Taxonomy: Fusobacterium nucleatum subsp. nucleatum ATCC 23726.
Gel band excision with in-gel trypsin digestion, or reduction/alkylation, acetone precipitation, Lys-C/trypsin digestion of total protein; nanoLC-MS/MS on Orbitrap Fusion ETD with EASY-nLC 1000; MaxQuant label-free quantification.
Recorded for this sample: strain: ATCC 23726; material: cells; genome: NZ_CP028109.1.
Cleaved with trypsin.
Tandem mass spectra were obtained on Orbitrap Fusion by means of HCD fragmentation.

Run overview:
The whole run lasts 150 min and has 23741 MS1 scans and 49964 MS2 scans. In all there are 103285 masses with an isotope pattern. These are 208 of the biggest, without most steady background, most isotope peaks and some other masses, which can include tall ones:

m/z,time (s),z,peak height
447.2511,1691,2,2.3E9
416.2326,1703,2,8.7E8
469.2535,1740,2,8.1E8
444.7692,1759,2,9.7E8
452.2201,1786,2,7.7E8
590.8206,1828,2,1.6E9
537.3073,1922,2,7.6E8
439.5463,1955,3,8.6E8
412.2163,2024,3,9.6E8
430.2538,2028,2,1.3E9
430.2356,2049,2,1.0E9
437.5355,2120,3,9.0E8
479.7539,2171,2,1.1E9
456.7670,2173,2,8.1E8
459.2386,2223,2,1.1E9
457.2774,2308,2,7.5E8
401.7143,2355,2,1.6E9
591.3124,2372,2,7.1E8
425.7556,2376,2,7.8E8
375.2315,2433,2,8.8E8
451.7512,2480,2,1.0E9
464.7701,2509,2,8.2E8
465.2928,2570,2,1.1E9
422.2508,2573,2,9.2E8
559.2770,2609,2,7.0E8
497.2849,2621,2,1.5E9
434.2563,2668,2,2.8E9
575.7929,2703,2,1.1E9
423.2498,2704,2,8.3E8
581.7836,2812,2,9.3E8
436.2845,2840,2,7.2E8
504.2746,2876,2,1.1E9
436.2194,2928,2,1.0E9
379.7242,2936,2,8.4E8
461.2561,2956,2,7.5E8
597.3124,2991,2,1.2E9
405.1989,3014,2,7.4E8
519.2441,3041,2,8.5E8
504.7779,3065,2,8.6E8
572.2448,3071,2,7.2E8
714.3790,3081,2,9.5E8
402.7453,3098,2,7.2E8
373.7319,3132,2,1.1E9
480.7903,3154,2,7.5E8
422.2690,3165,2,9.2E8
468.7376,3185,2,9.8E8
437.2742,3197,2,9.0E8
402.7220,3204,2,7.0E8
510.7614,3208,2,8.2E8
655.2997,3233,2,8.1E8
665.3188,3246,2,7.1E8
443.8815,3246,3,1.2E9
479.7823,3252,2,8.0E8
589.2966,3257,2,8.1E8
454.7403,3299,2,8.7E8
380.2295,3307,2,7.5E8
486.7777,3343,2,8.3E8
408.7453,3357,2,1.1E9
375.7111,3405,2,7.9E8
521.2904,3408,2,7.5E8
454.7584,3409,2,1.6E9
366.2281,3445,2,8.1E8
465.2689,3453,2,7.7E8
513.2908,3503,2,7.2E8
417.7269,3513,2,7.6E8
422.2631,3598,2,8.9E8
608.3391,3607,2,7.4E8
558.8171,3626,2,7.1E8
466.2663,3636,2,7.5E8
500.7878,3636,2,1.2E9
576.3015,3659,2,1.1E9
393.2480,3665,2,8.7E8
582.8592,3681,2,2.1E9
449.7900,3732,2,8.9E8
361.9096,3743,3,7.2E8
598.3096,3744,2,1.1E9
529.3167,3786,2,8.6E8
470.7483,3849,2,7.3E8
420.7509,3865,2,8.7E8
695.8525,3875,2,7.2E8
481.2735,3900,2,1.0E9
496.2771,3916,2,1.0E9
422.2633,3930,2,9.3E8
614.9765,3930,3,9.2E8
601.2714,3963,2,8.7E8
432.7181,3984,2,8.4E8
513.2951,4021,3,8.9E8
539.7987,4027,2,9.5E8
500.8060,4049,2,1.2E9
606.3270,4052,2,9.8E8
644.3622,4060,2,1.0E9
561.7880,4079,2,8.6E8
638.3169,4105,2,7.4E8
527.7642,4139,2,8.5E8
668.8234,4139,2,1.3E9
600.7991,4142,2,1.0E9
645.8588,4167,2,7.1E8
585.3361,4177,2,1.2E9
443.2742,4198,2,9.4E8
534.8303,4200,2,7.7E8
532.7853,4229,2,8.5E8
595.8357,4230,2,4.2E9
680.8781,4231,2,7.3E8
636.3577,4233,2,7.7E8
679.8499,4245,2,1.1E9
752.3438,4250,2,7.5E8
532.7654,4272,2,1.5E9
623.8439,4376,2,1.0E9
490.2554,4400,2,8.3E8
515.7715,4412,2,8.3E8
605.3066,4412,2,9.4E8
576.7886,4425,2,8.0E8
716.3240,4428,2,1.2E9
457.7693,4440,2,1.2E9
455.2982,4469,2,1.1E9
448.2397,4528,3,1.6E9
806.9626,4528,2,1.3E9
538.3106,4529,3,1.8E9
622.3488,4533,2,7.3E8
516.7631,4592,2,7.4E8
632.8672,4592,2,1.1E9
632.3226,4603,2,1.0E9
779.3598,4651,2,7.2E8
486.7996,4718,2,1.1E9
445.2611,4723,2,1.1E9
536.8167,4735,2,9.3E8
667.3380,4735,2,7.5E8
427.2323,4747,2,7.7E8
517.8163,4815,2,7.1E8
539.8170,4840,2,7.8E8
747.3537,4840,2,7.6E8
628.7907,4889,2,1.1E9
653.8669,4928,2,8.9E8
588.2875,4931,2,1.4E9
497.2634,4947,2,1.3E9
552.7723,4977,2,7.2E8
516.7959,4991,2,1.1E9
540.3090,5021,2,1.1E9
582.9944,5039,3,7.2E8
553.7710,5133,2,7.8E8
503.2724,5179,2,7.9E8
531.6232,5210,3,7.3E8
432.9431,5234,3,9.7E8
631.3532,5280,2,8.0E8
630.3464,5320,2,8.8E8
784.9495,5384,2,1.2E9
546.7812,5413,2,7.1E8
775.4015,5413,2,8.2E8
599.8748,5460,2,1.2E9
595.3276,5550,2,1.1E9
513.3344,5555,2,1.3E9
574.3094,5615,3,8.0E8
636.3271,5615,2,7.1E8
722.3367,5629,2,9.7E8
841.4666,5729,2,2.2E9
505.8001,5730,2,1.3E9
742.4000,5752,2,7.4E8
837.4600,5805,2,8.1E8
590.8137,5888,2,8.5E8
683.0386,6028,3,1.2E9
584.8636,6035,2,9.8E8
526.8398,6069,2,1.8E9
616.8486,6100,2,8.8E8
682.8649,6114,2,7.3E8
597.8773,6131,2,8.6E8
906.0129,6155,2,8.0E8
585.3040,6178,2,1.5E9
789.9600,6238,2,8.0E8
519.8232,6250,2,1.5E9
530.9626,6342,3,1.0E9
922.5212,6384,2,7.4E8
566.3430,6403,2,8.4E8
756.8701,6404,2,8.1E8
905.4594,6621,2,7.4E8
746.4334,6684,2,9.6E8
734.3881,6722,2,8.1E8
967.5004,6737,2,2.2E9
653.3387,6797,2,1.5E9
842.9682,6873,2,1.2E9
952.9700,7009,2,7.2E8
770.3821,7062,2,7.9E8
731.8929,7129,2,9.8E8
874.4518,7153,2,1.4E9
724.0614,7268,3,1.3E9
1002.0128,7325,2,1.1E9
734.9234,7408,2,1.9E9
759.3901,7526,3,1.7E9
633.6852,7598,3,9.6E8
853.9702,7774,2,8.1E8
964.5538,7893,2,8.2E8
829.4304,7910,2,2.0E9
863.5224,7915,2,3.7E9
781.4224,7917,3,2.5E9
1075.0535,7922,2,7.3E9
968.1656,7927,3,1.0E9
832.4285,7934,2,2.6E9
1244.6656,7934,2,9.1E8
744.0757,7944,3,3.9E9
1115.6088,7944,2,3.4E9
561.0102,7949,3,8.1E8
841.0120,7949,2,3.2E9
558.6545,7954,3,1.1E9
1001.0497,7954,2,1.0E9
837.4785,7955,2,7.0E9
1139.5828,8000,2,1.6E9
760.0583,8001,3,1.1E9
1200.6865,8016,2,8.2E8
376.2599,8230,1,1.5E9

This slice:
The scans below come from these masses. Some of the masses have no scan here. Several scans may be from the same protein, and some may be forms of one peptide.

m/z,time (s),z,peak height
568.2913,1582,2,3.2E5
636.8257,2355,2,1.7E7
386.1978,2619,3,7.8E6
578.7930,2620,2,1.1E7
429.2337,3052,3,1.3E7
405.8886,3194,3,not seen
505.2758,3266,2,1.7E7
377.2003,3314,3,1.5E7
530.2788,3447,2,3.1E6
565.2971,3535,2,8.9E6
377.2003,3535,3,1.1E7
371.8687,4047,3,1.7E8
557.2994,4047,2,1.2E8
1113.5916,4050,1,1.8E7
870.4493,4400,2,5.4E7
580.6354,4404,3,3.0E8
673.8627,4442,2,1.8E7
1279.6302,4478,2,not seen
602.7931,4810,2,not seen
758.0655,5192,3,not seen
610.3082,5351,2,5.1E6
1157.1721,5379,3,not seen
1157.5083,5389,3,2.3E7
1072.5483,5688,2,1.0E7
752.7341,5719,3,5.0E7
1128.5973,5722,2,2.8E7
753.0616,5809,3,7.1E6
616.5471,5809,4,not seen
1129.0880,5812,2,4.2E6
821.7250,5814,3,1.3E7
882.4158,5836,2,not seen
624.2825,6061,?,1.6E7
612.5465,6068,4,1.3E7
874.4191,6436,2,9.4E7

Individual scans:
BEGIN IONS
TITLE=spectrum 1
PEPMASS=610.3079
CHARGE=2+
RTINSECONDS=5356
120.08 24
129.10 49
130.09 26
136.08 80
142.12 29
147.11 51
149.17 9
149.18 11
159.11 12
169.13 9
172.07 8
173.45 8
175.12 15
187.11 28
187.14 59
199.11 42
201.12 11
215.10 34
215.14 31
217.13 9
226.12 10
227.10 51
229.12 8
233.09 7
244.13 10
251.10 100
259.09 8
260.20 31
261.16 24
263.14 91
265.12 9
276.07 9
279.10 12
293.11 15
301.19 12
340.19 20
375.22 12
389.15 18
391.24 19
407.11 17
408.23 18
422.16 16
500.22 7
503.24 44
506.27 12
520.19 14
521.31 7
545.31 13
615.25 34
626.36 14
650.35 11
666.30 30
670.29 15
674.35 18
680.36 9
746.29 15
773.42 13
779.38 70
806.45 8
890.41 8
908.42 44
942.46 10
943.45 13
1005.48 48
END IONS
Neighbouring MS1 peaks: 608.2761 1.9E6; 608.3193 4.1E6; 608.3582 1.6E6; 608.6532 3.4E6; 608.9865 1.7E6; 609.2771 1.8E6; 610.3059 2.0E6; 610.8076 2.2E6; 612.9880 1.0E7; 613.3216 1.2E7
Marked peaks:
129.10: y1-H2O
130.09: y1-NH3
147.11: y1
187.14: a2
215.14: b2
260.20: y2
340.19: int. PEL
389.15: int. LC[+57.0215]N[+0.9840]
391.24: y3
407.11: int. C[+57.0215]N[+0.9840]M
500.22: int. PELC[+57.0215]
503.24: y8^2+
506.27: y4
520.19: int. LC[+57.0215]N[+0.9840]M
615.25: int. PELC[+57.0215]N[+0.9840]
666.30: y5
746.29: int. PELC[+57.0215]N[+0.9840]M
779.38: y6
890.41: y7-H2O
908.42: y7
1005.48: y8
Potential peptides:
#1 ITPELC[+57.0215]N[+0.9840]MLK (99%)
Source protein: L-lysine 2,3-aminomutase (kamA, Q8RHX4)

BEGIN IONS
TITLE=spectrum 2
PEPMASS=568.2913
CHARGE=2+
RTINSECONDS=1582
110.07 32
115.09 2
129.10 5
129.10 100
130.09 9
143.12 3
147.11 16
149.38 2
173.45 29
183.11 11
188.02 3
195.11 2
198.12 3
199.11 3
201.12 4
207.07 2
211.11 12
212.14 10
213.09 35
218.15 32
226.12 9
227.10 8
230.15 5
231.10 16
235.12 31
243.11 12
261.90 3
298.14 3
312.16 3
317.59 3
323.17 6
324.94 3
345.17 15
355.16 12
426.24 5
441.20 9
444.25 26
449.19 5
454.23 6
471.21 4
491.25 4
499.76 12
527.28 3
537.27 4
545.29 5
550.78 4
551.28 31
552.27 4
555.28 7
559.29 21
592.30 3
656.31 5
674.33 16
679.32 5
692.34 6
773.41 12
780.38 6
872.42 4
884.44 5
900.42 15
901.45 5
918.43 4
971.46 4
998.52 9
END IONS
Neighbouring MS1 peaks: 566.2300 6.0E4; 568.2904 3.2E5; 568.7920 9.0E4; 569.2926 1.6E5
Marked peaks:
110.07: immonium H
129.10: y1-H2O
130.09: y1-NH3
147.11: y1
198.12: int. PQ-CO
199.11: int. TP
201.12: y2-NH3
218.15: y2
226.12: int. PQ
227.10: int. PE
235.12: b2
298.14: int. PEA
345.17: b3-H2O
355.16: int. PQE
426.24: y4-H2O
444.25: y4
454.23: int. PQEV
491.25: y9-NH3^2+
499.76: y9^2+
527.28: y5-H2O
545.29: y5
555.28: int. PQEVT
559.29: prec-H2O^2+
674.33: b6-H2O
692.34: b6
773.41: y7
884.44: y8-NH3
900.42: b8-H2O
918.43: b8
971.46: b9-H2O
998.52: y9
Potential peptides:
#1 HPQEVTPEAK (99%)
Source protein: L-lysine 2,3-aminomutase (kamA, Q8RHX4)

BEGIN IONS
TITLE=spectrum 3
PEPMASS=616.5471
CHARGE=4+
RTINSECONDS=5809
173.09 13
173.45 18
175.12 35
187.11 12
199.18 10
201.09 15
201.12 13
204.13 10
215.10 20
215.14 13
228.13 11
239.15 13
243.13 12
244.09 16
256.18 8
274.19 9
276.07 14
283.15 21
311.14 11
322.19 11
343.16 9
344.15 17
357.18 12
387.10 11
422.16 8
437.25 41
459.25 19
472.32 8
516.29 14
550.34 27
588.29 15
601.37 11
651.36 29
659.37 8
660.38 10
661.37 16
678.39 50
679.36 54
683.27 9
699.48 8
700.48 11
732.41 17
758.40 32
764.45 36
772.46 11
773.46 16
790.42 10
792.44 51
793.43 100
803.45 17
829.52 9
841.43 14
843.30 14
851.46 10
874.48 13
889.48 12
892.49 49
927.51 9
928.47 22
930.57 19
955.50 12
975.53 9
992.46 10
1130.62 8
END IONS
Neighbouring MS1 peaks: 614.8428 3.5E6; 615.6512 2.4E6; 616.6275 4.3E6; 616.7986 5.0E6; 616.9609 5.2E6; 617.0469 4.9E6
Marked peaks:
175.12: y1
239.15: b2-NH3
256.18: b2
322.19: y2
459.25: y3
516.29: b4
588.29: y4
651.36: a5
679.36: b5
758.40: y6
764.45: a6
792.44: b6
841.43: y7-CH4SO
927.51: a7
928.47: y8-CH4SO
955.50: b7
992.46: y8
Potential peptides:
#1 VRPYYIYQC[+57.0215]DLSM[+15.9949]GLEHFR (99%)
Source protein: L-lysine 2,3-aminomutase (kamA, Q8RHX4)
Probably co-isolated: FYEENC[+57.0215]LVDQIYVR, 3+, precursor 616.63. Ions: y2 274.19, b2 311.14, y3 437.25, y4 550.34, y5 678.39, b5 683.27, y6 793.43, b6 843.30, y7 892.49

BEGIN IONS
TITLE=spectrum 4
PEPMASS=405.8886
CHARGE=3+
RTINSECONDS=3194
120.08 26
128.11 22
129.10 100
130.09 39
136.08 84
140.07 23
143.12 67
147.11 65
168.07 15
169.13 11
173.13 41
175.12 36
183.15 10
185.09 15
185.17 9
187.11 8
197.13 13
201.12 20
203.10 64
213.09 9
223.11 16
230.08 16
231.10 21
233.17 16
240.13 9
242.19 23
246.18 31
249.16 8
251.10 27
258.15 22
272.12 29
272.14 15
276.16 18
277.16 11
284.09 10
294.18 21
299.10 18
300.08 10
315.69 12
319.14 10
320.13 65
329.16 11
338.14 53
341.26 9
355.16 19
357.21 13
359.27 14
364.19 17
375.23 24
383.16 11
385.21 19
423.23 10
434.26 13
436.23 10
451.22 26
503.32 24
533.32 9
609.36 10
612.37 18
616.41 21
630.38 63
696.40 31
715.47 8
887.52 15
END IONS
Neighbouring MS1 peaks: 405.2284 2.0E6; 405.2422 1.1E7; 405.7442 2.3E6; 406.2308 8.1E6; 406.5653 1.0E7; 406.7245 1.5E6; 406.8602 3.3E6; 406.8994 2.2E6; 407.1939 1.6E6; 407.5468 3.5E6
Marked peaks:
143.12: a2
175.12: y1
315.69: y5^2+
383.16: b4-NH3
434.26: y3
533.32: y4
630.38: y5
Potential peptides:
#1 GINDSVPVMKR (90%)
Source protein: L-lysine 2,3-aminomutase (kamA, Q8RHX4)
Probably co-isolated: VTEGDVLKVEK, 3+, precursor 406.23. Ions: y1 147.11, b2 201.12, y2 276.16, y3 375.23, y4 503.32, y5 616.41, y6 715.47, y8 887.52

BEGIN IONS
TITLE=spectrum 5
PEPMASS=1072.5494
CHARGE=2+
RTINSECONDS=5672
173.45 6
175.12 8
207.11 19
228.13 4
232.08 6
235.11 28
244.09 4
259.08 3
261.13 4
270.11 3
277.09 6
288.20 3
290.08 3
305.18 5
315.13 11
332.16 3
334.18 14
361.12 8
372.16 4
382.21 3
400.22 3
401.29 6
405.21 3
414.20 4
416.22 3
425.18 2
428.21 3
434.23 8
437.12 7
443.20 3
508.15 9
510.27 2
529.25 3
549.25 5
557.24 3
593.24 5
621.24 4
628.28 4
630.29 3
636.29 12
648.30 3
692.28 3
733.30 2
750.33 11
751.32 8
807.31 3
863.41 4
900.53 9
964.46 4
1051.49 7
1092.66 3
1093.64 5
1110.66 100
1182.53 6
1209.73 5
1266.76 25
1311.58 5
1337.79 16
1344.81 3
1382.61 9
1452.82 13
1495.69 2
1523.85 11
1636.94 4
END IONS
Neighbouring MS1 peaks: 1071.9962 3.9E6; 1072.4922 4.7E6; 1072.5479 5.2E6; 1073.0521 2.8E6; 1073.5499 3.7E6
Marked peaks:
175.12: y1
228.13: int. AGV
232.08: b2
244.09: int. DAG
259.08: int. EM[+15.9949]-H2O
261.13: int. M[+15.9949]L
277.09: int. EM[+15.9949]
288.20: y2
290.08: int. C[+57.0215]E
315.13: int. ADAG
332.16: int. M[+15.9949]LA
361.12: b3
382.21: int. PLGN
401.29: y3
437.12: int. C[+57.0215]EM[+15.9949]
508.15: b4
510.27: int. PLGNQ
557.24: b5-CH4SO
593.24: a5
621.24: b5
628.28: b6-CH4SO
692.28: b6
807.31: b7
900.53: y8
1092.66: y10-H2O
1093.64: y10-NH3
1110.66: y10
1209.73: y11
1266.76: y12
1337.79: y13
1452.82: y14
1523.85: y15
1636.94: y16
Potential peptides:
#1 AC[+57.0215]EM[+15.9949]LADAGVPLGNQTVLLR (99%)
Source protein: L-lysine 2,3-aminomutase (kamA, Q8RHX4)
Probably co-isolated: SFVAGADIAEMSTLNSDEGTK, 2+, precursor 1072.00. Ions: b2 235.11, y3 305.18, b3 334.18, b4 405.21, y4 434.23, y5 549.25, y6 636.29, b7 648.30, y7 750.33, y8 863.41, y9 964.46, y10 1051.49, y11 1182.53, y12 1311.58, y13 1382.61, y14 1495.69

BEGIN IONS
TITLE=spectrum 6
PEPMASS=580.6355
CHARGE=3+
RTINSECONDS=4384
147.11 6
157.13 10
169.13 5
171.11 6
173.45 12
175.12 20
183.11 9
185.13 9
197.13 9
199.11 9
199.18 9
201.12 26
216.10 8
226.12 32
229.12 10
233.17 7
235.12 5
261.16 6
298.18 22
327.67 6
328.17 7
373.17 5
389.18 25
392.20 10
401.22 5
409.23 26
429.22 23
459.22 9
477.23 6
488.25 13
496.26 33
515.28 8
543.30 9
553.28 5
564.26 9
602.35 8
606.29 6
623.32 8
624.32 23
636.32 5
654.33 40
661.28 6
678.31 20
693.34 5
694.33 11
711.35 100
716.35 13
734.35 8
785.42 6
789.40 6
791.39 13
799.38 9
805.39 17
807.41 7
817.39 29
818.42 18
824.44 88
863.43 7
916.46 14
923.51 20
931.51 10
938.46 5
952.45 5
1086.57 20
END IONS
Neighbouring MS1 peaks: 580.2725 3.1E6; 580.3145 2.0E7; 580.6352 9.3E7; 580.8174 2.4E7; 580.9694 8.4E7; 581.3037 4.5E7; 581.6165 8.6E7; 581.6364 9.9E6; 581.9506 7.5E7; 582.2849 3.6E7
Marked peaks:
169.13: int. PV-CO
171.11: a2
175.12: y1
183.11: int. IS-H2O
197.13: int. PV
199.11: b2
201.12: int. IS
216.10: int. SQ
226.12: int. PQ
235.12: int. PH
298.18: b3
328.17: int. PVM
389.18: int. PQY
392.20: y3-NH3
401.22: a4
409.23: y3
429.22: b4
488.25: int. PQYV
496.26: y4
553.28: int. PVMPQ
624.32: y5
636.32: b6-H2O
654.33: b6
693.34: y6-H2O
694.33: y6-NH3
711.35: y6
789.40: a7
799.38: b7-H2O
807.41: y7-NH3
817.39: b7
824.44: y7
916.46: b8
923.51: y8
1086.57: y9
Potential peptides:
#1 TPVMPQYVISQSPHR (98%)
Source protein: L-lysine 2,3-aminomutase (kamA, Q8RHX4)
Probably co-isolated: KSQDFQAFLNSSQDK, 3+, precursor 581.62. Ions: y1 147.11, b4 459.22, y4 477.23, y5 564.26, y6 678.31, b6 734.35, y7 791.39, b7 805.39, y8 938.46, b8 952.45

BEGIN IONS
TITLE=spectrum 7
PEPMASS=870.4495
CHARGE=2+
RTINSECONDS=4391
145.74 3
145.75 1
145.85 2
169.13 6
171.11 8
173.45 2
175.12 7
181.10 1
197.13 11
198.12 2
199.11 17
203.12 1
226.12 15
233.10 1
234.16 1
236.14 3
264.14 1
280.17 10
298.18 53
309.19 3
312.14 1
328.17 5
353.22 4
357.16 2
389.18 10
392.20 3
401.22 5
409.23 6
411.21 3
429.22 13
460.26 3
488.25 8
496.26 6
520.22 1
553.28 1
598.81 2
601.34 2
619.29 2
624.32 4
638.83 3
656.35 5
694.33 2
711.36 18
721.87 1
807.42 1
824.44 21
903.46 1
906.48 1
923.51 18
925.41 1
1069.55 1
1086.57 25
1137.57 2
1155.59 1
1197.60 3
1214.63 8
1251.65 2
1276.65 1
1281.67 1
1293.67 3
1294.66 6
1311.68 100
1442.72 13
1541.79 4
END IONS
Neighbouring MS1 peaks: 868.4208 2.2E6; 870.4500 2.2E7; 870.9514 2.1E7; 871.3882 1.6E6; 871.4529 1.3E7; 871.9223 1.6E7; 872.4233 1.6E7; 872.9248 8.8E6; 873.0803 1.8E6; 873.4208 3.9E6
The same neutral mass as scan 6, at another charge and at about the same time. The peaks in common include that scan's y1, y3, y4, y5, y6, y7, y8 and y9.
Marked peaks:
169.13: int. PV-CO
171.11: a2
175.12: y1
181.10: b2-H2O
197.13: int. PV
198.12: int. PQ-CO
199.11: b2
226.12: int. PQ
280.17: b3-H2O
298.18: b3
328.17: int. PVM
357.16: int. MPQ
389.18: int. PQY
392.20: y3-NH3
401.22: a4
409.23: y3
411.21: b4-H2O
429.22: b4
488.25: int. PQYV
496.26: y4
520.22: int. MPQY
553.28: int. PVMPQ
598.81: y10-H2O^2+
601.34: int. PQYVI
624.32: y5
656.35: y11^2+
694.33: y6-NH3
711.36: y6
721.87: y12^2+
807.42: y7-NH3
824.44: y7
906.48: y8-NH3
923.51: y8
1069.55: y9-NH3
1086.57: y9
1197.60: y10-NH3
1214.63: y10
1293.67: y11-H2O
1294.66: y11-NH3
1311.68: y11
1442.72: y12
1541.79: y13
Potential peptides:
#1 TPVMPQYVISQSPHR (99%)
Source protein: L-lysine 2,3-aminomutase (kamA, Q8RHX4)

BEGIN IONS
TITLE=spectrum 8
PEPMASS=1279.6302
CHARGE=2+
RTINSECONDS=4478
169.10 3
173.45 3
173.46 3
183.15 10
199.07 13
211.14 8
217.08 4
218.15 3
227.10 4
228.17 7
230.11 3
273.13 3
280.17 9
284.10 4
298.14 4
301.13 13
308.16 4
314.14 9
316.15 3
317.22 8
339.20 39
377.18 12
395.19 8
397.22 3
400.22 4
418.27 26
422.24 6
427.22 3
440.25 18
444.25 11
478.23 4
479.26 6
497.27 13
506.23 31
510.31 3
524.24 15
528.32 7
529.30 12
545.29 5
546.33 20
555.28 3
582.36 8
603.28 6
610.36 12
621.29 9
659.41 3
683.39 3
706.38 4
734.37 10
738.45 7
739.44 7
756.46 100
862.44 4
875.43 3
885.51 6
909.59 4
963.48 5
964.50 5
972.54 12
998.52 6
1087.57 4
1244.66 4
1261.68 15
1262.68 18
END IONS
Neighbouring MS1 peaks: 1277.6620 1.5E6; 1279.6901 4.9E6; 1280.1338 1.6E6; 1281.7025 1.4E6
Relative to scan 2, this peptide measures about 1422.68 Da heavier. Recurring here: that scan's y2, y4, y5 and y9.
Marked peaks:
218.15: y2
273.13: a2
301.13: b2
427.22: y4-NH3
444.25: y4
545.29: y5
998.52: y9
Potential peptides:
#1 YHPIWLNTHFNHPQEVTPEAK (90%)
Source protein: L-lysine 2,3-aminomutase (kamA, Q8RHX4)

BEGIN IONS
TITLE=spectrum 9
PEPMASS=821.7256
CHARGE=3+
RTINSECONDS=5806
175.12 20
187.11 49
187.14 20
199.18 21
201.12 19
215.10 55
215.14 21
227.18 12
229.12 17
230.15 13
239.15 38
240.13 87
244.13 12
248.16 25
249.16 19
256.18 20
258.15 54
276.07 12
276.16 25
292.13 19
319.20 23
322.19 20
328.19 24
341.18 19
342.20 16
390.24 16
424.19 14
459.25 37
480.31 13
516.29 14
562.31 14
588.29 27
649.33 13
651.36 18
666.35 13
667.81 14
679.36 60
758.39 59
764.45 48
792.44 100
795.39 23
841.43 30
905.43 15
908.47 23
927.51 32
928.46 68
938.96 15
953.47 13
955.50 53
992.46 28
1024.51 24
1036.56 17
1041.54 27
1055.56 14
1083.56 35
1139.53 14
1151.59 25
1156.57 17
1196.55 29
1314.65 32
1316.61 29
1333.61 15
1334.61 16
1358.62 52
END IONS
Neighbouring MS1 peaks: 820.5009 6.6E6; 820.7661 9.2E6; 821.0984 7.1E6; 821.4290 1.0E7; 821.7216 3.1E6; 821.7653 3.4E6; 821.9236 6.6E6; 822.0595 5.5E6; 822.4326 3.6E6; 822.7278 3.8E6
The same neutral mass as scan 3, in a different charge state and at about the same time. Shared peaks include that scan's b6, b7, y1, y2, y3, y4, y6 and y8.
Marked peaks:
175.12: y1
239.15: b2-NH3
256.18: b2
322.19: y2
424.19: int. PYY
459.25: y3
516.29: b4
588.29: y4
651.36: a5
679.36: b5
758.39: y6
764.45: a6
792.44: b6
841.43: y7-CH4SO
905.43: y7
927.51: a7
928.46: y8-CH4SO
955.50: b7
992.46: y8
1041.54: y9-CH4SO
1055.56: a8
1083.56: b8
1156.57: y10-CH4SO
1316.61: y11-CH4SO
1358.62: b10
Potential peptides:
#1 VRPYYIYQC[+57.0215]DLSM[+15.9949]GLEHFR (99%)
Source protein: L-lysine 2,3-aminomutase (kamA, Q8RHX4)
Probably co-isolated: DVIYDKIENYIEK, 2+, precursor 821.43. Ions: b2 215.10, y2 276.16, b3 328.19, y5 666.35, y6 795.39, y7 908.47, y8 1036.56, y9 1151.59, y10 1314.65

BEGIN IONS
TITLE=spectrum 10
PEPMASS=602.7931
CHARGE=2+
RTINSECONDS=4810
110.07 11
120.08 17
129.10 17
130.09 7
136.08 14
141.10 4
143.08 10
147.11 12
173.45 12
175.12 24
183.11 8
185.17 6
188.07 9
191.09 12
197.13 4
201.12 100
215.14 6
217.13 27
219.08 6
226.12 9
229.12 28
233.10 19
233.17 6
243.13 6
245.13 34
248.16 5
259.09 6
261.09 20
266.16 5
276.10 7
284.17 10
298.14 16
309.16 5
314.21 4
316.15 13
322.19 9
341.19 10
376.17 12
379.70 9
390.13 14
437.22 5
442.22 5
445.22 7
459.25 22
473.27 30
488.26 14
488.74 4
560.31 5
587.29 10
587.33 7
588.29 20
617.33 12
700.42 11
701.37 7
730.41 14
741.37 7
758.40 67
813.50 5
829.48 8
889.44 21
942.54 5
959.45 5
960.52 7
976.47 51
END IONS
Compared with scan 9, this peptide measures about 1258.58 Da lighter. Recurring here: that scan's y1, y2, y3, y4 and y6.
Marked peaks:
110.07: immonium H
120.08: immonium F
175.12: y1
191.09: int. SM-CO
201.12: a2
215.14: int. LE-CO
219.08: int. SM
229.12: b2
243.13: int. LE
276.10: int. SMG
298.14: b3-H2O
316.15: b3
322.19: y2
379.70: y6^2+
437.22: int. GLEH
442.22: y3-NH3
445.22: y7^2+
459.25: y3
488.74: y8^2+
588.29: y4
701.37: y5
741.37: y6-NH3
758.40: y6
889.44: y7
959.45: y8-NH3
976.47: y8
Potential peptides:
#1 DLSMGLEHFR (99%)
Source protein: L-lysine 2,3-aminomutase (kamA, Q8RHX4)

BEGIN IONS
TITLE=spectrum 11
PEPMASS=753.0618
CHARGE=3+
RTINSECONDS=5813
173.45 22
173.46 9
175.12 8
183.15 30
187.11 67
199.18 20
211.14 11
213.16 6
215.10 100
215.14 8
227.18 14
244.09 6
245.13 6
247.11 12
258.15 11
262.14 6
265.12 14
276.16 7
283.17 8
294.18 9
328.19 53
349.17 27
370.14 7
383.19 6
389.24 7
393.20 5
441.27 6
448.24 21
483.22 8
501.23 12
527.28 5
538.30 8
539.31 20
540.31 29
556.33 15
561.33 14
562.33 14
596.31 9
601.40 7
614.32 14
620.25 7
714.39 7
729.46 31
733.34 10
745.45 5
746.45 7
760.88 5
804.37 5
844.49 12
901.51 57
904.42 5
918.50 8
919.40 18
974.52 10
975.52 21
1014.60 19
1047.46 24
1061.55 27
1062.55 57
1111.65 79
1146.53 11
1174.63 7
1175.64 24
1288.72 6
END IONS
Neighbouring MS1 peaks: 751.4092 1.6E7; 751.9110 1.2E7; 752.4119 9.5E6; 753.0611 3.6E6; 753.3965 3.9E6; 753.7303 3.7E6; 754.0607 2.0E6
Marked peaks:
175.12: y1
244.09: int. DAG
383.19: int. PLGN[+0.9840]
556.33: y10^2+
601.40: y5
620.25: b5
729.46: y6
733.34: b6
804.37: b7
844.49: y7
901.51: y8
919.40: b8
1014.60: y9
1047.46: b10
1111.65: y10
1146.53: b11
Potential peptides:
#1 KAC[+57.0215]EMLADAGVPLGN[+0.9840]QTVLLR (99%)
Source protein: L-lysine 2,3-aminomutase (kamA, Q8RHX4)

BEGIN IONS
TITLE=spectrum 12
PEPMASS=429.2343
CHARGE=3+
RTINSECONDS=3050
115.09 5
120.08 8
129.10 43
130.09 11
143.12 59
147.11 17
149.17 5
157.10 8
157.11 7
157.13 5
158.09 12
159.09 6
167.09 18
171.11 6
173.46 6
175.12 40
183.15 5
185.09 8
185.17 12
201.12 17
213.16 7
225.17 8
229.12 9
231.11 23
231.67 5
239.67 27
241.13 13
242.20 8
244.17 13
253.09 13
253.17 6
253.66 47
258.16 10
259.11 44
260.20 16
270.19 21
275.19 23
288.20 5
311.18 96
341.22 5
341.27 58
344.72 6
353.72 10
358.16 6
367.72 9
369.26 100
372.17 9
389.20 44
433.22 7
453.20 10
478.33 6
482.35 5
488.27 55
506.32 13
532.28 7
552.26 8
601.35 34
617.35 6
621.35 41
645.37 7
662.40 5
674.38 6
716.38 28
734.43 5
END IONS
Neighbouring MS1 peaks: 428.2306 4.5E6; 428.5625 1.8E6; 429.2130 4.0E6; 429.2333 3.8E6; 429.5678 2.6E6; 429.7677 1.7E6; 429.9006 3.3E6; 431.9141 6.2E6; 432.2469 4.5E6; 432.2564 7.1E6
Marked peaks:
157.11: y1-H2O
158.09: y1-NH3
175.12: y1
185.17: int. LV-CO
201.12: int. DL-CO
213.16: int. LV
229.12: int. DL
242.20: a2
253.09: int. HD
253.17: b2-NH3
253.66: b4^2+
270.19: b2
311.18: b5^2+
341.27: a3
367.72: b6^2+
369.26: b3
389.20: y3-CH4SO
453.20: y3
478.33: a4
488.27: y4-CH4SO
506.32: b4
552.26: y4
601.35: y5-CH4SO
621.35: b5
716.38: y6-CH4SO
734.43: b6
Potential peptides:
#1 RLVHDLVM[+15.9949]MR (55%)
#2 RLVHDLVMM[+15.9949]R (45%)
Too few site-determining ions to place the modification firmly.
Source protein: L-lysine 2,3-aminomutase (kamA, Q8RHX4)

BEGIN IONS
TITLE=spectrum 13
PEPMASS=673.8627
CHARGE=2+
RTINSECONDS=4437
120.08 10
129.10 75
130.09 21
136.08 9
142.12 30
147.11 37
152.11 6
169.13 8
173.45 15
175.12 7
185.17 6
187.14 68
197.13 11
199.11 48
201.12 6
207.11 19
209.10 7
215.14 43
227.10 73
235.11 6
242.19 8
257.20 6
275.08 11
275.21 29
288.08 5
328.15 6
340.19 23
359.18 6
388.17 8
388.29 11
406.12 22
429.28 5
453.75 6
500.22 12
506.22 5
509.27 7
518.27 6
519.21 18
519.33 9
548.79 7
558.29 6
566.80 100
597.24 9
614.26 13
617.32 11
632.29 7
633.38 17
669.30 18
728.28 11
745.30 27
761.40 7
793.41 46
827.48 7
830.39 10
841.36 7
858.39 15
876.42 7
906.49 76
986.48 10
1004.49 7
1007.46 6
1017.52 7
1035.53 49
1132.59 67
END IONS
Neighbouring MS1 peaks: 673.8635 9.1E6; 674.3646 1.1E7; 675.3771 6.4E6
Compared with scan 1, this peptide measures about 127.11 Da heavier. Recurring here: that scan's b2 and y1. Shifted by that mass: that scan's y4 to 633.38 (y5 here), y5 to 793.41 (y6 here), y6 to 906.49 (y7 here), y7 to 1035.53 (y8 here), y8 to 1132.59 (y9 here).
Marked peaks:
129.10: y1-H2O
130.09: y1-NH3
147.11: y1
187.14: a2
197.13: b2-H2O
199.11: int. TP
215.14: b2
227.10: int. PE
242.19: int. LK
257.20: y2-H2O
275.08: int. C[+57.0215]N
275.21: y2
328.15: int. TPE
340.19: int. PEL
359.18: int. NML
388.17: int. LC[+57.0215]N
388.29: y3
406.12: int. C[+57.0215]NM
453.75: y7^2+
500.22: int. PELC[+57.0215]
509.27: y8-H2O^2+
518.27: y8^2+
519.21: int. LC[+57.0215]NM
519.33: y4
558.29: y9-NH3^2+
566.80: y9^2+
614.26: int. PELC[+57.0215]N
617.32: y10^2+
633.38: y5
745.30: int. PELC[+57.0215]NM
793.41: y6
906.49: y7
1017.52: y8-H2O
1035.53: y8
1132.59: y9
Potential peptides:
#1 ITPELC[+57.0215]NMLKK (99%)
Source protein: L-lysine 2,3-aminomutase (kamA, Q8RHX4)

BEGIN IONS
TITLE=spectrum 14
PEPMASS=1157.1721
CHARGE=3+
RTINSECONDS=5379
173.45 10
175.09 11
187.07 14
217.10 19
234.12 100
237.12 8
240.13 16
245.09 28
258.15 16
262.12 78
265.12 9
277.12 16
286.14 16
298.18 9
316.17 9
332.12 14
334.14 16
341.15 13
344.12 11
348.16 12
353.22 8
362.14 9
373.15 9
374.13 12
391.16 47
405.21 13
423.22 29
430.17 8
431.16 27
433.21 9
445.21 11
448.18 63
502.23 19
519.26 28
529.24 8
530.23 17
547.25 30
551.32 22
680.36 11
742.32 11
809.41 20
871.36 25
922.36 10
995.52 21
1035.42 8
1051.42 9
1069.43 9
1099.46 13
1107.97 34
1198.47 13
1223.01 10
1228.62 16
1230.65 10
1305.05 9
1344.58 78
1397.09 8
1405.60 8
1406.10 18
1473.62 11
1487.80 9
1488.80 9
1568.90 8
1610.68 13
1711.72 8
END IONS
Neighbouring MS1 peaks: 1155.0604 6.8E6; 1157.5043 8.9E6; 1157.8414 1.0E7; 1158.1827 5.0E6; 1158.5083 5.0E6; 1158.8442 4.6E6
Marked peaks:
187.07: int. EG
234.12: a2
237.12: int. TY-CO
245.09: b2-NH3
258.15: y2-H2O
262.12: b2
265.12: int. TY
277.12: int. FE
286.14: int. EGV
334.14: int. FEG
341.15: int. PEN
373.15: b3-H2O
374.13: b3-NH3
391.16: b3
405.21: y3-H2O
423.22: y3
430.17: b4-H2O
431.16: b4-NH3
433.21: int. FEGV
448.18: b4
519.26: a5
529.24: b5-H2O
530.23: b5-NH3
547.25: b5
551.32: y4
680.36: y5
742.32: int. PENYTH
809.41: y6
1099.46: y17-NH3^2+
1107.97: y17^2+
1223.01: y19^2+
1344.58: y10
1397.09: y22-NH3^2+
1405.60: y22^2+
1406.10: y22^2+ isotope
1473.62: y11
1610.68: y12
1711.72: y13
Potential peptides:
#1 NFEGVITTYTEPENYTHEPC[+57.0215]YDEEKFEK (99%)
Source protein: L-lysine 2,3-aminomutase (kamA, Q8RHX4)

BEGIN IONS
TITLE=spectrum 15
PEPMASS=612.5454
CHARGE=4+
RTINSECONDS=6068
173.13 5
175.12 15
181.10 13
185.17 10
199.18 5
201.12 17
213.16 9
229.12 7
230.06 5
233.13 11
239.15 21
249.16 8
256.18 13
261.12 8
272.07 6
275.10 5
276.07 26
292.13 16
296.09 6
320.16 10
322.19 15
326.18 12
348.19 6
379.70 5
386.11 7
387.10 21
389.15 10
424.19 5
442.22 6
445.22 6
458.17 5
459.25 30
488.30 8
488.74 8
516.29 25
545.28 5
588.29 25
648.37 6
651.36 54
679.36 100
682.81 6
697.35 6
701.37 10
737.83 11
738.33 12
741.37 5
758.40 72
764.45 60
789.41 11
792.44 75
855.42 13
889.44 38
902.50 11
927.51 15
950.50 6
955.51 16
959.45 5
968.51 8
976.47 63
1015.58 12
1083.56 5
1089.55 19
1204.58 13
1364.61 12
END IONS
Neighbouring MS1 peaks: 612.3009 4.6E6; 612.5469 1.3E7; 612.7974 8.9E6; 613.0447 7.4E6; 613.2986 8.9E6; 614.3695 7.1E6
Compared with scan 9, the neutral mass is about 16.00 Da lighter. Recurring here: that scan's b6, b7, b8, y1, y2, y3, y4 and y6. Shifted by that mass: that scan's y7 to 889.44, y8 to 976.47.
Marked peaks:
173.13: int. LS-CO
175.12: y1
201.12: int. LS
229.12: int. DL
233.13: int. PY-CO
239.15: b2-NH3
256.18: b2
261.12: int. PY
276.07: int. C[+57.0215]D
292.13: int. YQ
322.19: y2
379.70: y6^2+
389.15: int. C[+57.0215]DL
424.19: int. PYY
442.22: y3-NH3
445.22: y7^2+
459.25: y3
488.30: a4
488.74: y8^2+
516.29: b4
545.28: y9^2+
588.29: y4
651.36: a5
679.36: b5
682.81: y11^2+
701.37: y5
737.83: y12-H2O^2+
738.33: y12-NH3^2+
741.37: y6-NH3
758.40: y6
764.45: a6
792.44: b6
889.44: y7
927.51: a7
955.51: b7
959.45: y8-NH3
976.47: y8
1083.56: b8
1089.55: y9
1204.58: y10
1364.61: y11
Potential peptides:
#1 VRPYYIYQC[+57.0215]DLSMGLEHFR (99%)
Source protein: L-lysine 2,3-aminomutase (kamA, Q8RHX4)

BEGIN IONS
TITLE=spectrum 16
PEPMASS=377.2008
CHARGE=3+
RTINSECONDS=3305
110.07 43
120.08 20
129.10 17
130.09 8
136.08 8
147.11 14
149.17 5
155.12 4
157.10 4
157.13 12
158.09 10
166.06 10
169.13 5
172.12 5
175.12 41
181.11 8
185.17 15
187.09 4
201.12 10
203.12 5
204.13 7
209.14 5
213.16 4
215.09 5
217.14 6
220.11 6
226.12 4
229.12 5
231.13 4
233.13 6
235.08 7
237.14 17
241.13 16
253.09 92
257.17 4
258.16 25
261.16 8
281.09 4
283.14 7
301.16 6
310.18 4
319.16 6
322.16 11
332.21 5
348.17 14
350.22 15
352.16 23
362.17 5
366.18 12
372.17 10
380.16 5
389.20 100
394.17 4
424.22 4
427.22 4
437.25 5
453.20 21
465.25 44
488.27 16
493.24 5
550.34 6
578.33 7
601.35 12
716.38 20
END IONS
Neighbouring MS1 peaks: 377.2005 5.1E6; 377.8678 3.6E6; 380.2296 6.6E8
Marked peaks:
110.07: immonium H
158.09: y1-NH3
175.12: y1
185.17: a2
213.16: b2
233.13: b4^2+
258.16: y2-CH4SO
322.16: y2
332.21: b3-H2O
350.22: b3
352.16: int. VHD
366.18: int. HDL
389.20: y3-CH4SO
437.25: a4
453.20: y3
465.25: b4
488.27: y4-CH4SO
550.34: a5
578.33: b5
601.35: y5-CH4SO
716.38: y6-CH4SO
Potential peptides:
#1 LVHDLVMM[+15.9949]R (85%)
#2 LVHDLVM[+15.9949]MR (15%)
Too few site-determining ions to place the modification firmly.
Source protein: L-lysine 2,3-aminomutase (kamA, Q8RHX4)

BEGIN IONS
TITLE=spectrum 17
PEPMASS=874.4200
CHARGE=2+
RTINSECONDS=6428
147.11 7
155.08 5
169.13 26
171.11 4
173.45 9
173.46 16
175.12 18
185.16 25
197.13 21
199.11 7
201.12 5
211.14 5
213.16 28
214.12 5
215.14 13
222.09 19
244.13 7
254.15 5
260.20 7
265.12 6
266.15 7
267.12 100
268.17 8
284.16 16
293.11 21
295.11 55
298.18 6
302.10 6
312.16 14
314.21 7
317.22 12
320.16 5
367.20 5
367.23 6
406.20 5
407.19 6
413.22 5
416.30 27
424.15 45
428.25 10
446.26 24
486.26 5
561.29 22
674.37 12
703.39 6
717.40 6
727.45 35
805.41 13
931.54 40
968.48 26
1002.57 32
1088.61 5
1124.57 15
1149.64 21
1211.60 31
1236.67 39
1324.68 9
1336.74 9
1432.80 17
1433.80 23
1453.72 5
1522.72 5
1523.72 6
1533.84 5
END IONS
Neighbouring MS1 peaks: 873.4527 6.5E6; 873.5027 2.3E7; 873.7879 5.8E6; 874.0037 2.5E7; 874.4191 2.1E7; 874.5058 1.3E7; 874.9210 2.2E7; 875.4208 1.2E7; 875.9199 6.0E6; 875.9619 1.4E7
Marked peaks:
147.11: y1
244.13: int. SGV
260.20: y2
267.12: a2
295.11: b2
302.10: int. DEG
317.22: y3
320.16: int. GVY
406.20: int. YEI
407.19: int. SGVY
424.15: b3
428.25: y4-H2O
446.26: y4
561.29: y5
674.37: y6
805.41: y7
968.48: y8
1124.57: y10
1211.60: y11
1324.68: y12
1453.72: y13
Potential peptides:
#1 MYEISGVYMLDEGLK (99%)
Source protein: L-lysine 2,3-aminomutase (kamA, Q8RHX4)

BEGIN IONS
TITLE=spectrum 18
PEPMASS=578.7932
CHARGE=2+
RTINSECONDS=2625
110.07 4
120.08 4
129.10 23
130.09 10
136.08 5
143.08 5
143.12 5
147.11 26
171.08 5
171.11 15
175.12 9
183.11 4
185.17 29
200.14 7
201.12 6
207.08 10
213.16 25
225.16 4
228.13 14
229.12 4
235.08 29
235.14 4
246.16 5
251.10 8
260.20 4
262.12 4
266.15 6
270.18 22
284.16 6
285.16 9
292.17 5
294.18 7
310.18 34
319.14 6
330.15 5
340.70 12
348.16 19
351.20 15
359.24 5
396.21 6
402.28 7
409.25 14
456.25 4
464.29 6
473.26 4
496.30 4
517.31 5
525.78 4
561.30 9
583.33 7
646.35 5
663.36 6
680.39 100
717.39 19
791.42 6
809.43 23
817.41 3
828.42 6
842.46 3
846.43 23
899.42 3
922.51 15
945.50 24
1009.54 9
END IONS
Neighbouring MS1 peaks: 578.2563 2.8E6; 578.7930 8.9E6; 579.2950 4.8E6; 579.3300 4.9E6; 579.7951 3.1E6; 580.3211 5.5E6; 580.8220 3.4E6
Marked peaks:
110.07: immonium H
171.08: b2-CH4SO
175.12: y1
207.08: a2
235.08: b2
246.16: y2
284.16: b3-CH4SO
292.17: y5^2+
330.15: b3-H2O
340.70: y6^2+
348.16: b3
359.24: y3
396.21: y7-H2O^2+
496.30: y4
583.33: y5
663.36: y6-NH3
680.39: y6
791.42: y7-H2O
809.43: y7
922.51: y8
1009.54: y9
Potential peptides:
#1 M[+15.9949]SLEPSHLAR (99%)
Source protein: L-lysine 2,3-aminomutase (kamA, Q8RHX4)
Probably co-isolated: VLVEAEDRVK, 2+, precursor 579.33. Ions: y1 147.11, b2 213.16, y3 402.28, y4 517.31, y5 646.35, y6 717.39, y7 846.43, y8 945.50

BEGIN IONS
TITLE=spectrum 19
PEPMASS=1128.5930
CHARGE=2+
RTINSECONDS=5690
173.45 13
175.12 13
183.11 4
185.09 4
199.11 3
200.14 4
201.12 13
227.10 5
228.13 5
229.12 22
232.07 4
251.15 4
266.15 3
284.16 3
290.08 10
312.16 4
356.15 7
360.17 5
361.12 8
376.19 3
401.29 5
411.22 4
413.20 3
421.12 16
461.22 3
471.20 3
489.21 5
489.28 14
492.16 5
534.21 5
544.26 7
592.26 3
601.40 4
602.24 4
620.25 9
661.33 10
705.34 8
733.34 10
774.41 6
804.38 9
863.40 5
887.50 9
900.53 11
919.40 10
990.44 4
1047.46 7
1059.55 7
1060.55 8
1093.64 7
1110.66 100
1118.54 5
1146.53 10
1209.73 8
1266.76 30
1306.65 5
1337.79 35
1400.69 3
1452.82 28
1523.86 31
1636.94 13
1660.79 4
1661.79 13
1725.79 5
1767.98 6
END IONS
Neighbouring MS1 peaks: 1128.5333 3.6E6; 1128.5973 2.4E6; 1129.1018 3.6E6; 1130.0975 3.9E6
Against scan 11, this peptide measures about 0.99 Da lighter. Recurring here: scan 11's b5, b6, b7, b8, b10, b11, y1 and y5. Shifted by that mass: that scan's y8 to 900.53, y10 to 1110.66.
Marked peaks:
175.12: y1
183.11: b2-NH3
200.14: b2
201.12: int. TV
228.13: int. AGV
232.07: int. AC[+57.0215]
290.08: int. C[+57.0215]E
360.17: b3
361.12: int. AC[+57.0215]E
401.29: y3
421.12: int. C[+57.0215]EM
461.22: a4
471.20: b4-H2O
489.21: b4
492.16: int. AC[+57.0215]EM
534.21: int. C[+57.0215]EML
592.26: a5
601.40: y5
602.24: b5-H2O
620.25: b5
705.34: a6
733.34: b6
804.38: b7
900.53: y8
919.40: b8
990.44: b9
1047.46: b10
1093.64: y10-NH3
1110.66: y10
1118.54: a11
1146.53: b11
1209.73: y11
1266.76: y12
1337.79: y13
1452.82: y14
1523.86: y15
1636.94: y16
1767.98: y17
Potential peptides:
#1 KAC[+57.0215]EMLADAGVPLGNQTVLLR (99%)
Source protein: L-lysine 2,3-aminomutase (kamA, Q8RHX4)

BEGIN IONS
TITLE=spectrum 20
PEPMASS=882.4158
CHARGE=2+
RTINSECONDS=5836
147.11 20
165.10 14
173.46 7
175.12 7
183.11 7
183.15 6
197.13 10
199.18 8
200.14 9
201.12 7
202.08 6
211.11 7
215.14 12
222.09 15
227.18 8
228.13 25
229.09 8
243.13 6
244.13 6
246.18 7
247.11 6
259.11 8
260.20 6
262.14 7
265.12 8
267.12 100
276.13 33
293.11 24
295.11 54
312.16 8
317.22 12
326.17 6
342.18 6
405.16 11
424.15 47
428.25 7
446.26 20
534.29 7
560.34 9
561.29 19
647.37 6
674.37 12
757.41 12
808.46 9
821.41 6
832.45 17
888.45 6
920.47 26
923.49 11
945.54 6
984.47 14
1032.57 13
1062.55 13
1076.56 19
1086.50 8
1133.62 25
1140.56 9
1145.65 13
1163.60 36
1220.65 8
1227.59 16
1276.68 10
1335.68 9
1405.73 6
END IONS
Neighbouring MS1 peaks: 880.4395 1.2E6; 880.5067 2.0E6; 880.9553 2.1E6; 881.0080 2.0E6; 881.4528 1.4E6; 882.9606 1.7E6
Against scan 17, this peptide measures about 15.99 Da heavier. Recurring here: scan 17's b2, b3, y1, y2, y3, y4, y5 and y6. Shifted by that mass: scan 17's y7 to 821.41, y8 to 984.47, y10 to 1140.56, y11 to 1227.59.
Marked peaks:
147.11: y1
244.13: int. SGV
260.20: y2
267.12: a2
295.11: b2
317.22: y3
424.15: b3
428.25: y4-H2O
446.26: y4
561.29: y5
674.37: y6
757.41: y7-CH4SO
821.41: y7
920.47: y8-CH4SO
984.47: y8
1076.56: y10-CH4SO
1140.56: y10
1163.60: y11-CH4SO
1227.59: y11
1276.68: y12-CH4SO
1405.73: y13-CH4SO
Potential peptides:
#1 MYEISGVYM[+15.9949]LDEGLK (99%)
Source protein: L-lysine 2,3-aminomutase (kamA, Q8RHX4)
Probably co-isolated: INNSDSPIDTFSNIVK, 2+, precursor 882.45. Ions: b2 228.13, y2 246.18, b3 342.18, y5 560.34, y7 808.46, y8 923.49, y10 1133.62, y11 1220.65, y12 1335.68

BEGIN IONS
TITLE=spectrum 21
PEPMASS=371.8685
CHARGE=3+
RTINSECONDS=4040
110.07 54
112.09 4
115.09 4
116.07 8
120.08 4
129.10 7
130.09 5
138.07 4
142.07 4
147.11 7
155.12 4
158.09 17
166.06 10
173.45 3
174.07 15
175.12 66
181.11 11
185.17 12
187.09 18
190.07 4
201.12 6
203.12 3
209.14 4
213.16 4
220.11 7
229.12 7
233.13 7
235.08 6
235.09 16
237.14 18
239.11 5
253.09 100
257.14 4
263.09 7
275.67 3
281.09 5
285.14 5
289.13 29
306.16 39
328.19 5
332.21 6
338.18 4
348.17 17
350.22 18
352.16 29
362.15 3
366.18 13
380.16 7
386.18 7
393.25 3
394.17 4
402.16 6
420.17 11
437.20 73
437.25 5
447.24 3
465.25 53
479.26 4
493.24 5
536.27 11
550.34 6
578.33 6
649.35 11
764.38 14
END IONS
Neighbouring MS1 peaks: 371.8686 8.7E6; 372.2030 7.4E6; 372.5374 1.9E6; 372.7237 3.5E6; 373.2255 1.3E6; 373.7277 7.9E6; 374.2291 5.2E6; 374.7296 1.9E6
Relative to scan 16, this peptide measures about 16.00 Da lighter. Recurring here: that scan's b2, b3, b4, b4^2+, b5 and y1. Moved by the same mass: scan 16's y2 to 306.16, y3 to 437.20.
Marked peaks:
110.07: immonium H
112.09: immonium R-NH3
158.09: y1-NH3
175.12: y1
185.17: a2
201.12: int. DL-CO
209.14: int. VH-CO
213.16: b2
229.12: int. DL
233.13: b4^2+
235.09: int. MM-CO
237.14: int. VH
253.09: int. HD
263.09: int. MM
289.13: y2-NH3
306.16: y2
328.19: int. DLV
332.21: b3-H2O
350.22: b3
352.16: int. VHD
366.18: int. HDL
420.17: y3-NH3
437.20: y3
437.25: a4
447.24: b4-H2O
465.25: b4
536.27: y4
550.34: a5
578.33: b5
649.35: y5
764.38: y6
Potential peptides:
#1 LVHDLVMMR (99%)
Source protein: L-lysine 2,3-aminomutase (kamA, Q8RHX4)

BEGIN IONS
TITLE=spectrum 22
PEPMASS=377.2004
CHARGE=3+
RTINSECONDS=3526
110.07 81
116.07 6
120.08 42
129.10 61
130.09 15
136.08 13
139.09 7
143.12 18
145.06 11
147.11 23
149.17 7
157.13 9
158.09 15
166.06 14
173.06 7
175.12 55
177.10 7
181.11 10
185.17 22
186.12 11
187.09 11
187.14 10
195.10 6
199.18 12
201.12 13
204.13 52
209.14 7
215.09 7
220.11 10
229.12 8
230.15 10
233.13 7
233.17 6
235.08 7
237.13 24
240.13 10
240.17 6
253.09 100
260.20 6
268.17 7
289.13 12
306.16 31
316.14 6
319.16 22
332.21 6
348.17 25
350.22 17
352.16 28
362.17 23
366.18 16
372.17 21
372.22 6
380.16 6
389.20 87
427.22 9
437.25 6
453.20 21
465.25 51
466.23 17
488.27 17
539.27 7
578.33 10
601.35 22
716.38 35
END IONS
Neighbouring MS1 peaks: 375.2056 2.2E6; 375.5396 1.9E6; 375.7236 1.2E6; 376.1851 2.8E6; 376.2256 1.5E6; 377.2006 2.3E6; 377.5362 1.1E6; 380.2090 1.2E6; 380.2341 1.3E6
Same precursor as scan 16, but 4 min later. A modification may sit on another residue here, which would move the fragments between the two sites. Recurring here: that scan's b3, b4, b4^2+, b5, y1 and y3.
Marked peaks:
110.07: immonium H
158.09: y1-NH3
175.12: y1
185.17: a2
233.13: b4^2+
289.13: y2-NH3
306.16: y2
332.21: b3-H2O
350.22: b3
352.16: int. VHD
366.18: int. HDL
389.20: y3-CH4SO
437.25: a4
453.20: y3
465.25: b4
488.27: y4-CH4SO
578.33: b5
601.35: y5-CH4SO
716.38: y6-CH4SO
Potential peptides:
#1 LVHDLVM[+15.9949]MR (99%)
Source protein: L-lysine 2,3-aminomutase (kamA, Q8RHX4)

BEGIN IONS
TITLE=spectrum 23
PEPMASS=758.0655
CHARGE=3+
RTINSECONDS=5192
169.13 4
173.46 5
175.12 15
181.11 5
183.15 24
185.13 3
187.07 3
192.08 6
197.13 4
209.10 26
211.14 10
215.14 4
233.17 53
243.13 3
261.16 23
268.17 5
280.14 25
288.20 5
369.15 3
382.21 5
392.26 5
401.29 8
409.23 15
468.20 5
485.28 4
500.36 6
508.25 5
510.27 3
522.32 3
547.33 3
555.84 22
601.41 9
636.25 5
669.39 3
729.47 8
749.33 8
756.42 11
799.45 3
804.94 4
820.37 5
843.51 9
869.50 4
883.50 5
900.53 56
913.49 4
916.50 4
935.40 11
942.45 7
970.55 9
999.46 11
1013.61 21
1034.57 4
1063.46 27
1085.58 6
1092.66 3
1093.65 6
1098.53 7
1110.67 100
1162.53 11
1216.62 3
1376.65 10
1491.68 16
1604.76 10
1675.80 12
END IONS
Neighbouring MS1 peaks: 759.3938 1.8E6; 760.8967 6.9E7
Against scan 19, this peptide measures about 16.00 Da heavier. The peaks in common include that scan's y1, y3, y5, y8 and y10. Moved by the same mass: scan 19's b5 to 636.25, b6 to 749.33, b7 to 820.37, b8 to 935.40, b10 to 1063.46.
Marked peaks:
169.13: int. VP-CO
175.12: y1
183.15: int. PL-CO
185.13: int. LA
187.07: int. AD
197.13: int. VP
211.14: int. PL
268.17: int. PLG
288.20: y2
382.21: int. PLGN
401.29: y3
468.20: b8^2+
500.36: y4
510.27: int. PLGNQ
547.33: y10-NH3^2+
555.84: y10^2+
601.41: y5
636.25: b5
729.47: y6
749.33: b6
820.37: b7
843.51: y7
883.50: y8-NH3
900.53: y8
935.40: b8
999.46: b10-CH4SO
1013.61: y9
1063.46: b10
1092.66: y10-H2O
1093.65: y10-NH3
1098.53: b11-CH4SO
1110.67: y10
1162.53: b11
Potential peptides:
#1 KAC[+57.0215]EM[+15.9949]LADAGVPLGNQTVLLR (99%)
Source protein: L-lysine 2,3-aminomutase (kamA, Q8RHX4)

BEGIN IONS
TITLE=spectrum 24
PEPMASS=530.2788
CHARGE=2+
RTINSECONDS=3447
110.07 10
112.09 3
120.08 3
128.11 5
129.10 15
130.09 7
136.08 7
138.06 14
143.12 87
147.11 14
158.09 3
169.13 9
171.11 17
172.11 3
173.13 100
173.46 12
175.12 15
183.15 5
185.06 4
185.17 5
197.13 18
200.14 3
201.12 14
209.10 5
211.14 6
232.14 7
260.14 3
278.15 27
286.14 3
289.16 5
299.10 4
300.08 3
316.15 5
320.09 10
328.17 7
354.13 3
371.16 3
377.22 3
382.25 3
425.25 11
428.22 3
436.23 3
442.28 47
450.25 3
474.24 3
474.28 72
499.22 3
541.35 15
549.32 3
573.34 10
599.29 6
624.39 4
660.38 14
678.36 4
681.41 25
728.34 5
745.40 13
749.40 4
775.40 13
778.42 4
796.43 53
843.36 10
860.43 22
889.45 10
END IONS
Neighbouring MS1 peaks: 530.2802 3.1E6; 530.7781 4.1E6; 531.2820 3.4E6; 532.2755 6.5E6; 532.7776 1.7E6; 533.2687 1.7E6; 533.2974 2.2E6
Against scan 4, this peptide measures about 156.10 Da lighter. Shifted by that mass: that scan's y3 to 278.15 (y2 here), y4 to 377.22 (y3 here), y5 to 474.28 (y4 here).
Marked peaks:
129.10: y1-H2O
130.09: y1-NH3
143.12: a2
147.11: y1
171.11: b2
260.14: y2-H2O
278.15: y2
328.17: int. PVM
377.22: y3
474.28: y4
573.34: y5
660.38: y6
775.40: y7
889.45: y8
Potential peptides:
#1 GINDSVPVMK (99%)
Source protein: L-lysine 2,3-aminomutase (kamA, Q8RHX4)
Probably co-isolated: SIDGM[+15.9949]VPIGR, 2+, precursor 530.78. Ions: y1 175.12, b2 201.12, y2 232.14, b3 316.15, y4 442.28, y5 541.35, y7 745.40, y8 860.43

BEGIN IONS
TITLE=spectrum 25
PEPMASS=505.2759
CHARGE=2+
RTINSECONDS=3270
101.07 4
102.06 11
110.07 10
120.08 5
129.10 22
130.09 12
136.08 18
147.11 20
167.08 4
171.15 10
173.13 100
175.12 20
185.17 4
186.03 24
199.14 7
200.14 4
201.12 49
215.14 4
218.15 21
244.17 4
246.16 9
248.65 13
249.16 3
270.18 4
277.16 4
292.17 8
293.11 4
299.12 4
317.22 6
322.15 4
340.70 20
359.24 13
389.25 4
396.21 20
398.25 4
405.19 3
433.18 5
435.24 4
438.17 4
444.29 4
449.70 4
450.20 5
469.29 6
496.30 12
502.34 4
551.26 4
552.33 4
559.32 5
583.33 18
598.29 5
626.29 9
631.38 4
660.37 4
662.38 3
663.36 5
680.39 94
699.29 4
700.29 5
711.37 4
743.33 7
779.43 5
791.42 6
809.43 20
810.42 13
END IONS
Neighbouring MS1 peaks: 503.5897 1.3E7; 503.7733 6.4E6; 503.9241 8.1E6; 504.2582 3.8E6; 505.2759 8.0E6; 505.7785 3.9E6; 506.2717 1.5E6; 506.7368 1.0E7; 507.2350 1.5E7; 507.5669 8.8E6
Compared with scan 18, the neutral mass is about 147.03 Da lighter. Recurring here: scan 18's y2, y3, y4, y5, y5^2+, y6, y6^2+ and y7. Shifted by that mass: scan 18's b3 to 201.12 (b2 here).
Marked peaks:
102.06: immonium E
110.07: immonium H
173.13: a2
175.12: y1
201.12: b2
246.16: y2
248.65: y4^2+
292.17: y5^2+
322.15: int. PSH
340.70: y6^2+
359.24: y3
396.21: y7-H2O^2+
435.24: int. PSHL
496.30: y4
583.33: y5
662.38: y6-H2O
663.36: y6-NH3
680.39: y6
791.42: y7-H2O
809.43: y7
Potential peptides:
#1 SLEPSHLAR (99%)
Source protein: L-lysine 2,3-aminomutase (kamA, Q8RHX4)

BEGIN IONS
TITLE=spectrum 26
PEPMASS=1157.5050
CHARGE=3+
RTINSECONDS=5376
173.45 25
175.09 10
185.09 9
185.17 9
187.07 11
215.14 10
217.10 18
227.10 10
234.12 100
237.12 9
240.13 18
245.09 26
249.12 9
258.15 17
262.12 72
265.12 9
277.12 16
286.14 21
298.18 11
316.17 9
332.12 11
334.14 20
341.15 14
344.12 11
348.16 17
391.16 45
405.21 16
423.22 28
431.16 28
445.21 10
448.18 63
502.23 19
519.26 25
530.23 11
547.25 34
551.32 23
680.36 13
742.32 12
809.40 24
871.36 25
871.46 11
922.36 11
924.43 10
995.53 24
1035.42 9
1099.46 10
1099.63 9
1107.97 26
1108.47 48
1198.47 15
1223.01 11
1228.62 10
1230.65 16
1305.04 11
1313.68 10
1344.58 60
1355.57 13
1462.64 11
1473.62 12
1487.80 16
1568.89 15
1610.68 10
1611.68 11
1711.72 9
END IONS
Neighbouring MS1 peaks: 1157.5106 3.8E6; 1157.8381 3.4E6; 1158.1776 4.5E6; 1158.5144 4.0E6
Relative to scan 14, the neutral mass is about 1.00 Da heavier. The peaks in common include that scan's y3, y4, y5, y6, y10, y11, y12 and y13. Moved by the same mass, divided by the ion's charge: scan 14's y17^2+ to 1108.47.
Marked peaks:
187.07: int. EG
215.14: int. IT
227.10: int. EP
234.12: a2
237.12: int. TY-CO
245.09: b2-NH3
249.12: int. FE-CO
258.15: y2-H2O
262.12: b2
265.12: int. TY
277.12: int. FE
286.14: int. EGV
334.14: int. FEG
391.16: b3
405.21: y3-H2O
423.22: y3
431.16: b4-NH3
448.18: b4
519.26: a5
530.23: b5-NH3
547.25: b5
551.32: y4
680.36: y5
809.40: y6
924.43: y7
1099.46: y17-H2O^2+
1108.47: y17^2+
1305.04: y20^2+
1344.58: y10
1355.57: y21^2+
1462.64: y23^2+
1473.62: y11
1610.68: y12
1611.68: y12 isotope
1711.72: y13
Potential peptides:
#1 NFEGVITTYTEPEN[+0.9840]YTHEPC[+57.0215]YDEEKFEK (75%)
Source protein: L-lysine 2,3-aminomutase (kamA, Q8RHX4), if the peptide is right

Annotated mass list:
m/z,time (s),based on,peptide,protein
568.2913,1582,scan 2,HPQEVTPEAK,kamA
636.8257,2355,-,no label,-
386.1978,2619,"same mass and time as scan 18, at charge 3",M[+15.9949]SLEPSHLAR,kamA
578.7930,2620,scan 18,M[+15.9949]SLEPSHLAR,kamA
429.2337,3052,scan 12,RLVHDLVM[+15.9949]MR (site uncertain),kamA
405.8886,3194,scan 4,GINDSVPVMKR,kamA
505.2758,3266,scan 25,SLEPSHLAR,kamA
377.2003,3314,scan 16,LVHDLVMM[+15.9949]R (site uncertain),kamA
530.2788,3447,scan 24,GINDSVPVMK,kamA
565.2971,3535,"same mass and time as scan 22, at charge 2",LVHDLVM[+15.9949]MR,kamA
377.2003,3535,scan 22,LVHDLVM[+15.9949]MR,kamA
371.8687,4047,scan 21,LVHDLVMMR,kamA
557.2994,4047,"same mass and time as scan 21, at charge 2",LVHDLVMMR,kamA
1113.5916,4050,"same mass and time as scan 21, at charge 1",LVHDLVMMR,kamA
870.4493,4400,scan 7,TPVMPQYVISQSPHR,kamA
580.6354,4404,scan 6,TPVMPQYVISQSPHR,kamA
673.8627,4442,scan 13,ITPELC[+57.0215]NMLKK,kamA
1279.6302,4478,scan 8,YHPIWLNTHFNHPQEVTPEAK,kamA
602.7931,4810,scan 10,DLSMGLEHFR,kamA
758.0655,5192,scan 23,KAC[+57.0215]EM[+15.9949]LADAGVPLGNQTVLLR,kamA
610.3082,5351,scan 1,ITPELC[+57.0215]N[+0.9840]MLK,kamA
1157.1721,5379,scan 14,NFEGVITTYTEPENYTHEPC[+57.0215]YDEEKFEK,kamA
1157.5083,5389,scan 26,NFEGVITTYTEPEN[+0.9840]YTHEPC[+57.0215]YDEEKFEK (uncertain),"kamA, if the peptide is right"
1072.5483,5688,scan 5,AC[+57.0215]EM[+15.9949]LADAGVPLGNQTVLLR,kamA
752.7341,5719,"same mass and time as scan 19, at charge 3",KAC[+57.0215]EMLADAGVPLGNQTVLLR,kamA
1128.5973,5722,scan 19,KAC[+57.0215]EMLADAGVPLGNQTVLLR,kamA
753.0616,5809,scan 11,KAC[+57.0215]EMLADAGVPLGN[+0.9840]QTVLLR,kamA
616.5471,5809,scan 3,VRPYYIYQC[+57.0215]DLSM[+15.9949]GLEHFR,kamA
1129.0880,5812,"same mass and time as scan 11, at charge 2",KAC[+57.0215]EMLADAGVPLGN[+0.9840]QTVLLR,kamA
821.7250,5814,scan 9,VRPYYIYQC[+57.0215]DLSM[+15.9949]GLEHFR,kamA
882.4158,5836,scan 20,MYEISGVYM[+15.9949]LDEGLK,kamA
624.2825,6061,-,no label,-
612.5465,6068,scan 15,VRPYYIYQC[+57.0215]DLSMGLEHFR,kamA
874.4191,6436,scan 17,MYEISGVYMLDEGLK,kamA

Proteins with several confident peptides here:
- Scans 1, 2, 3, 4, 5, 6, 7, 8, 9, 10, 11, 12, 13, 14, 15, 16, 17, 18, 19, 20, 21, 22, 23, 24 and 25: 17 peptides of L-lysine 2,3-aminomutase (kamA, Q8RHX4). These scans cover residues 213-304, 340-354 and 359-411 of its 425 residues. Scan 26 may belong here too.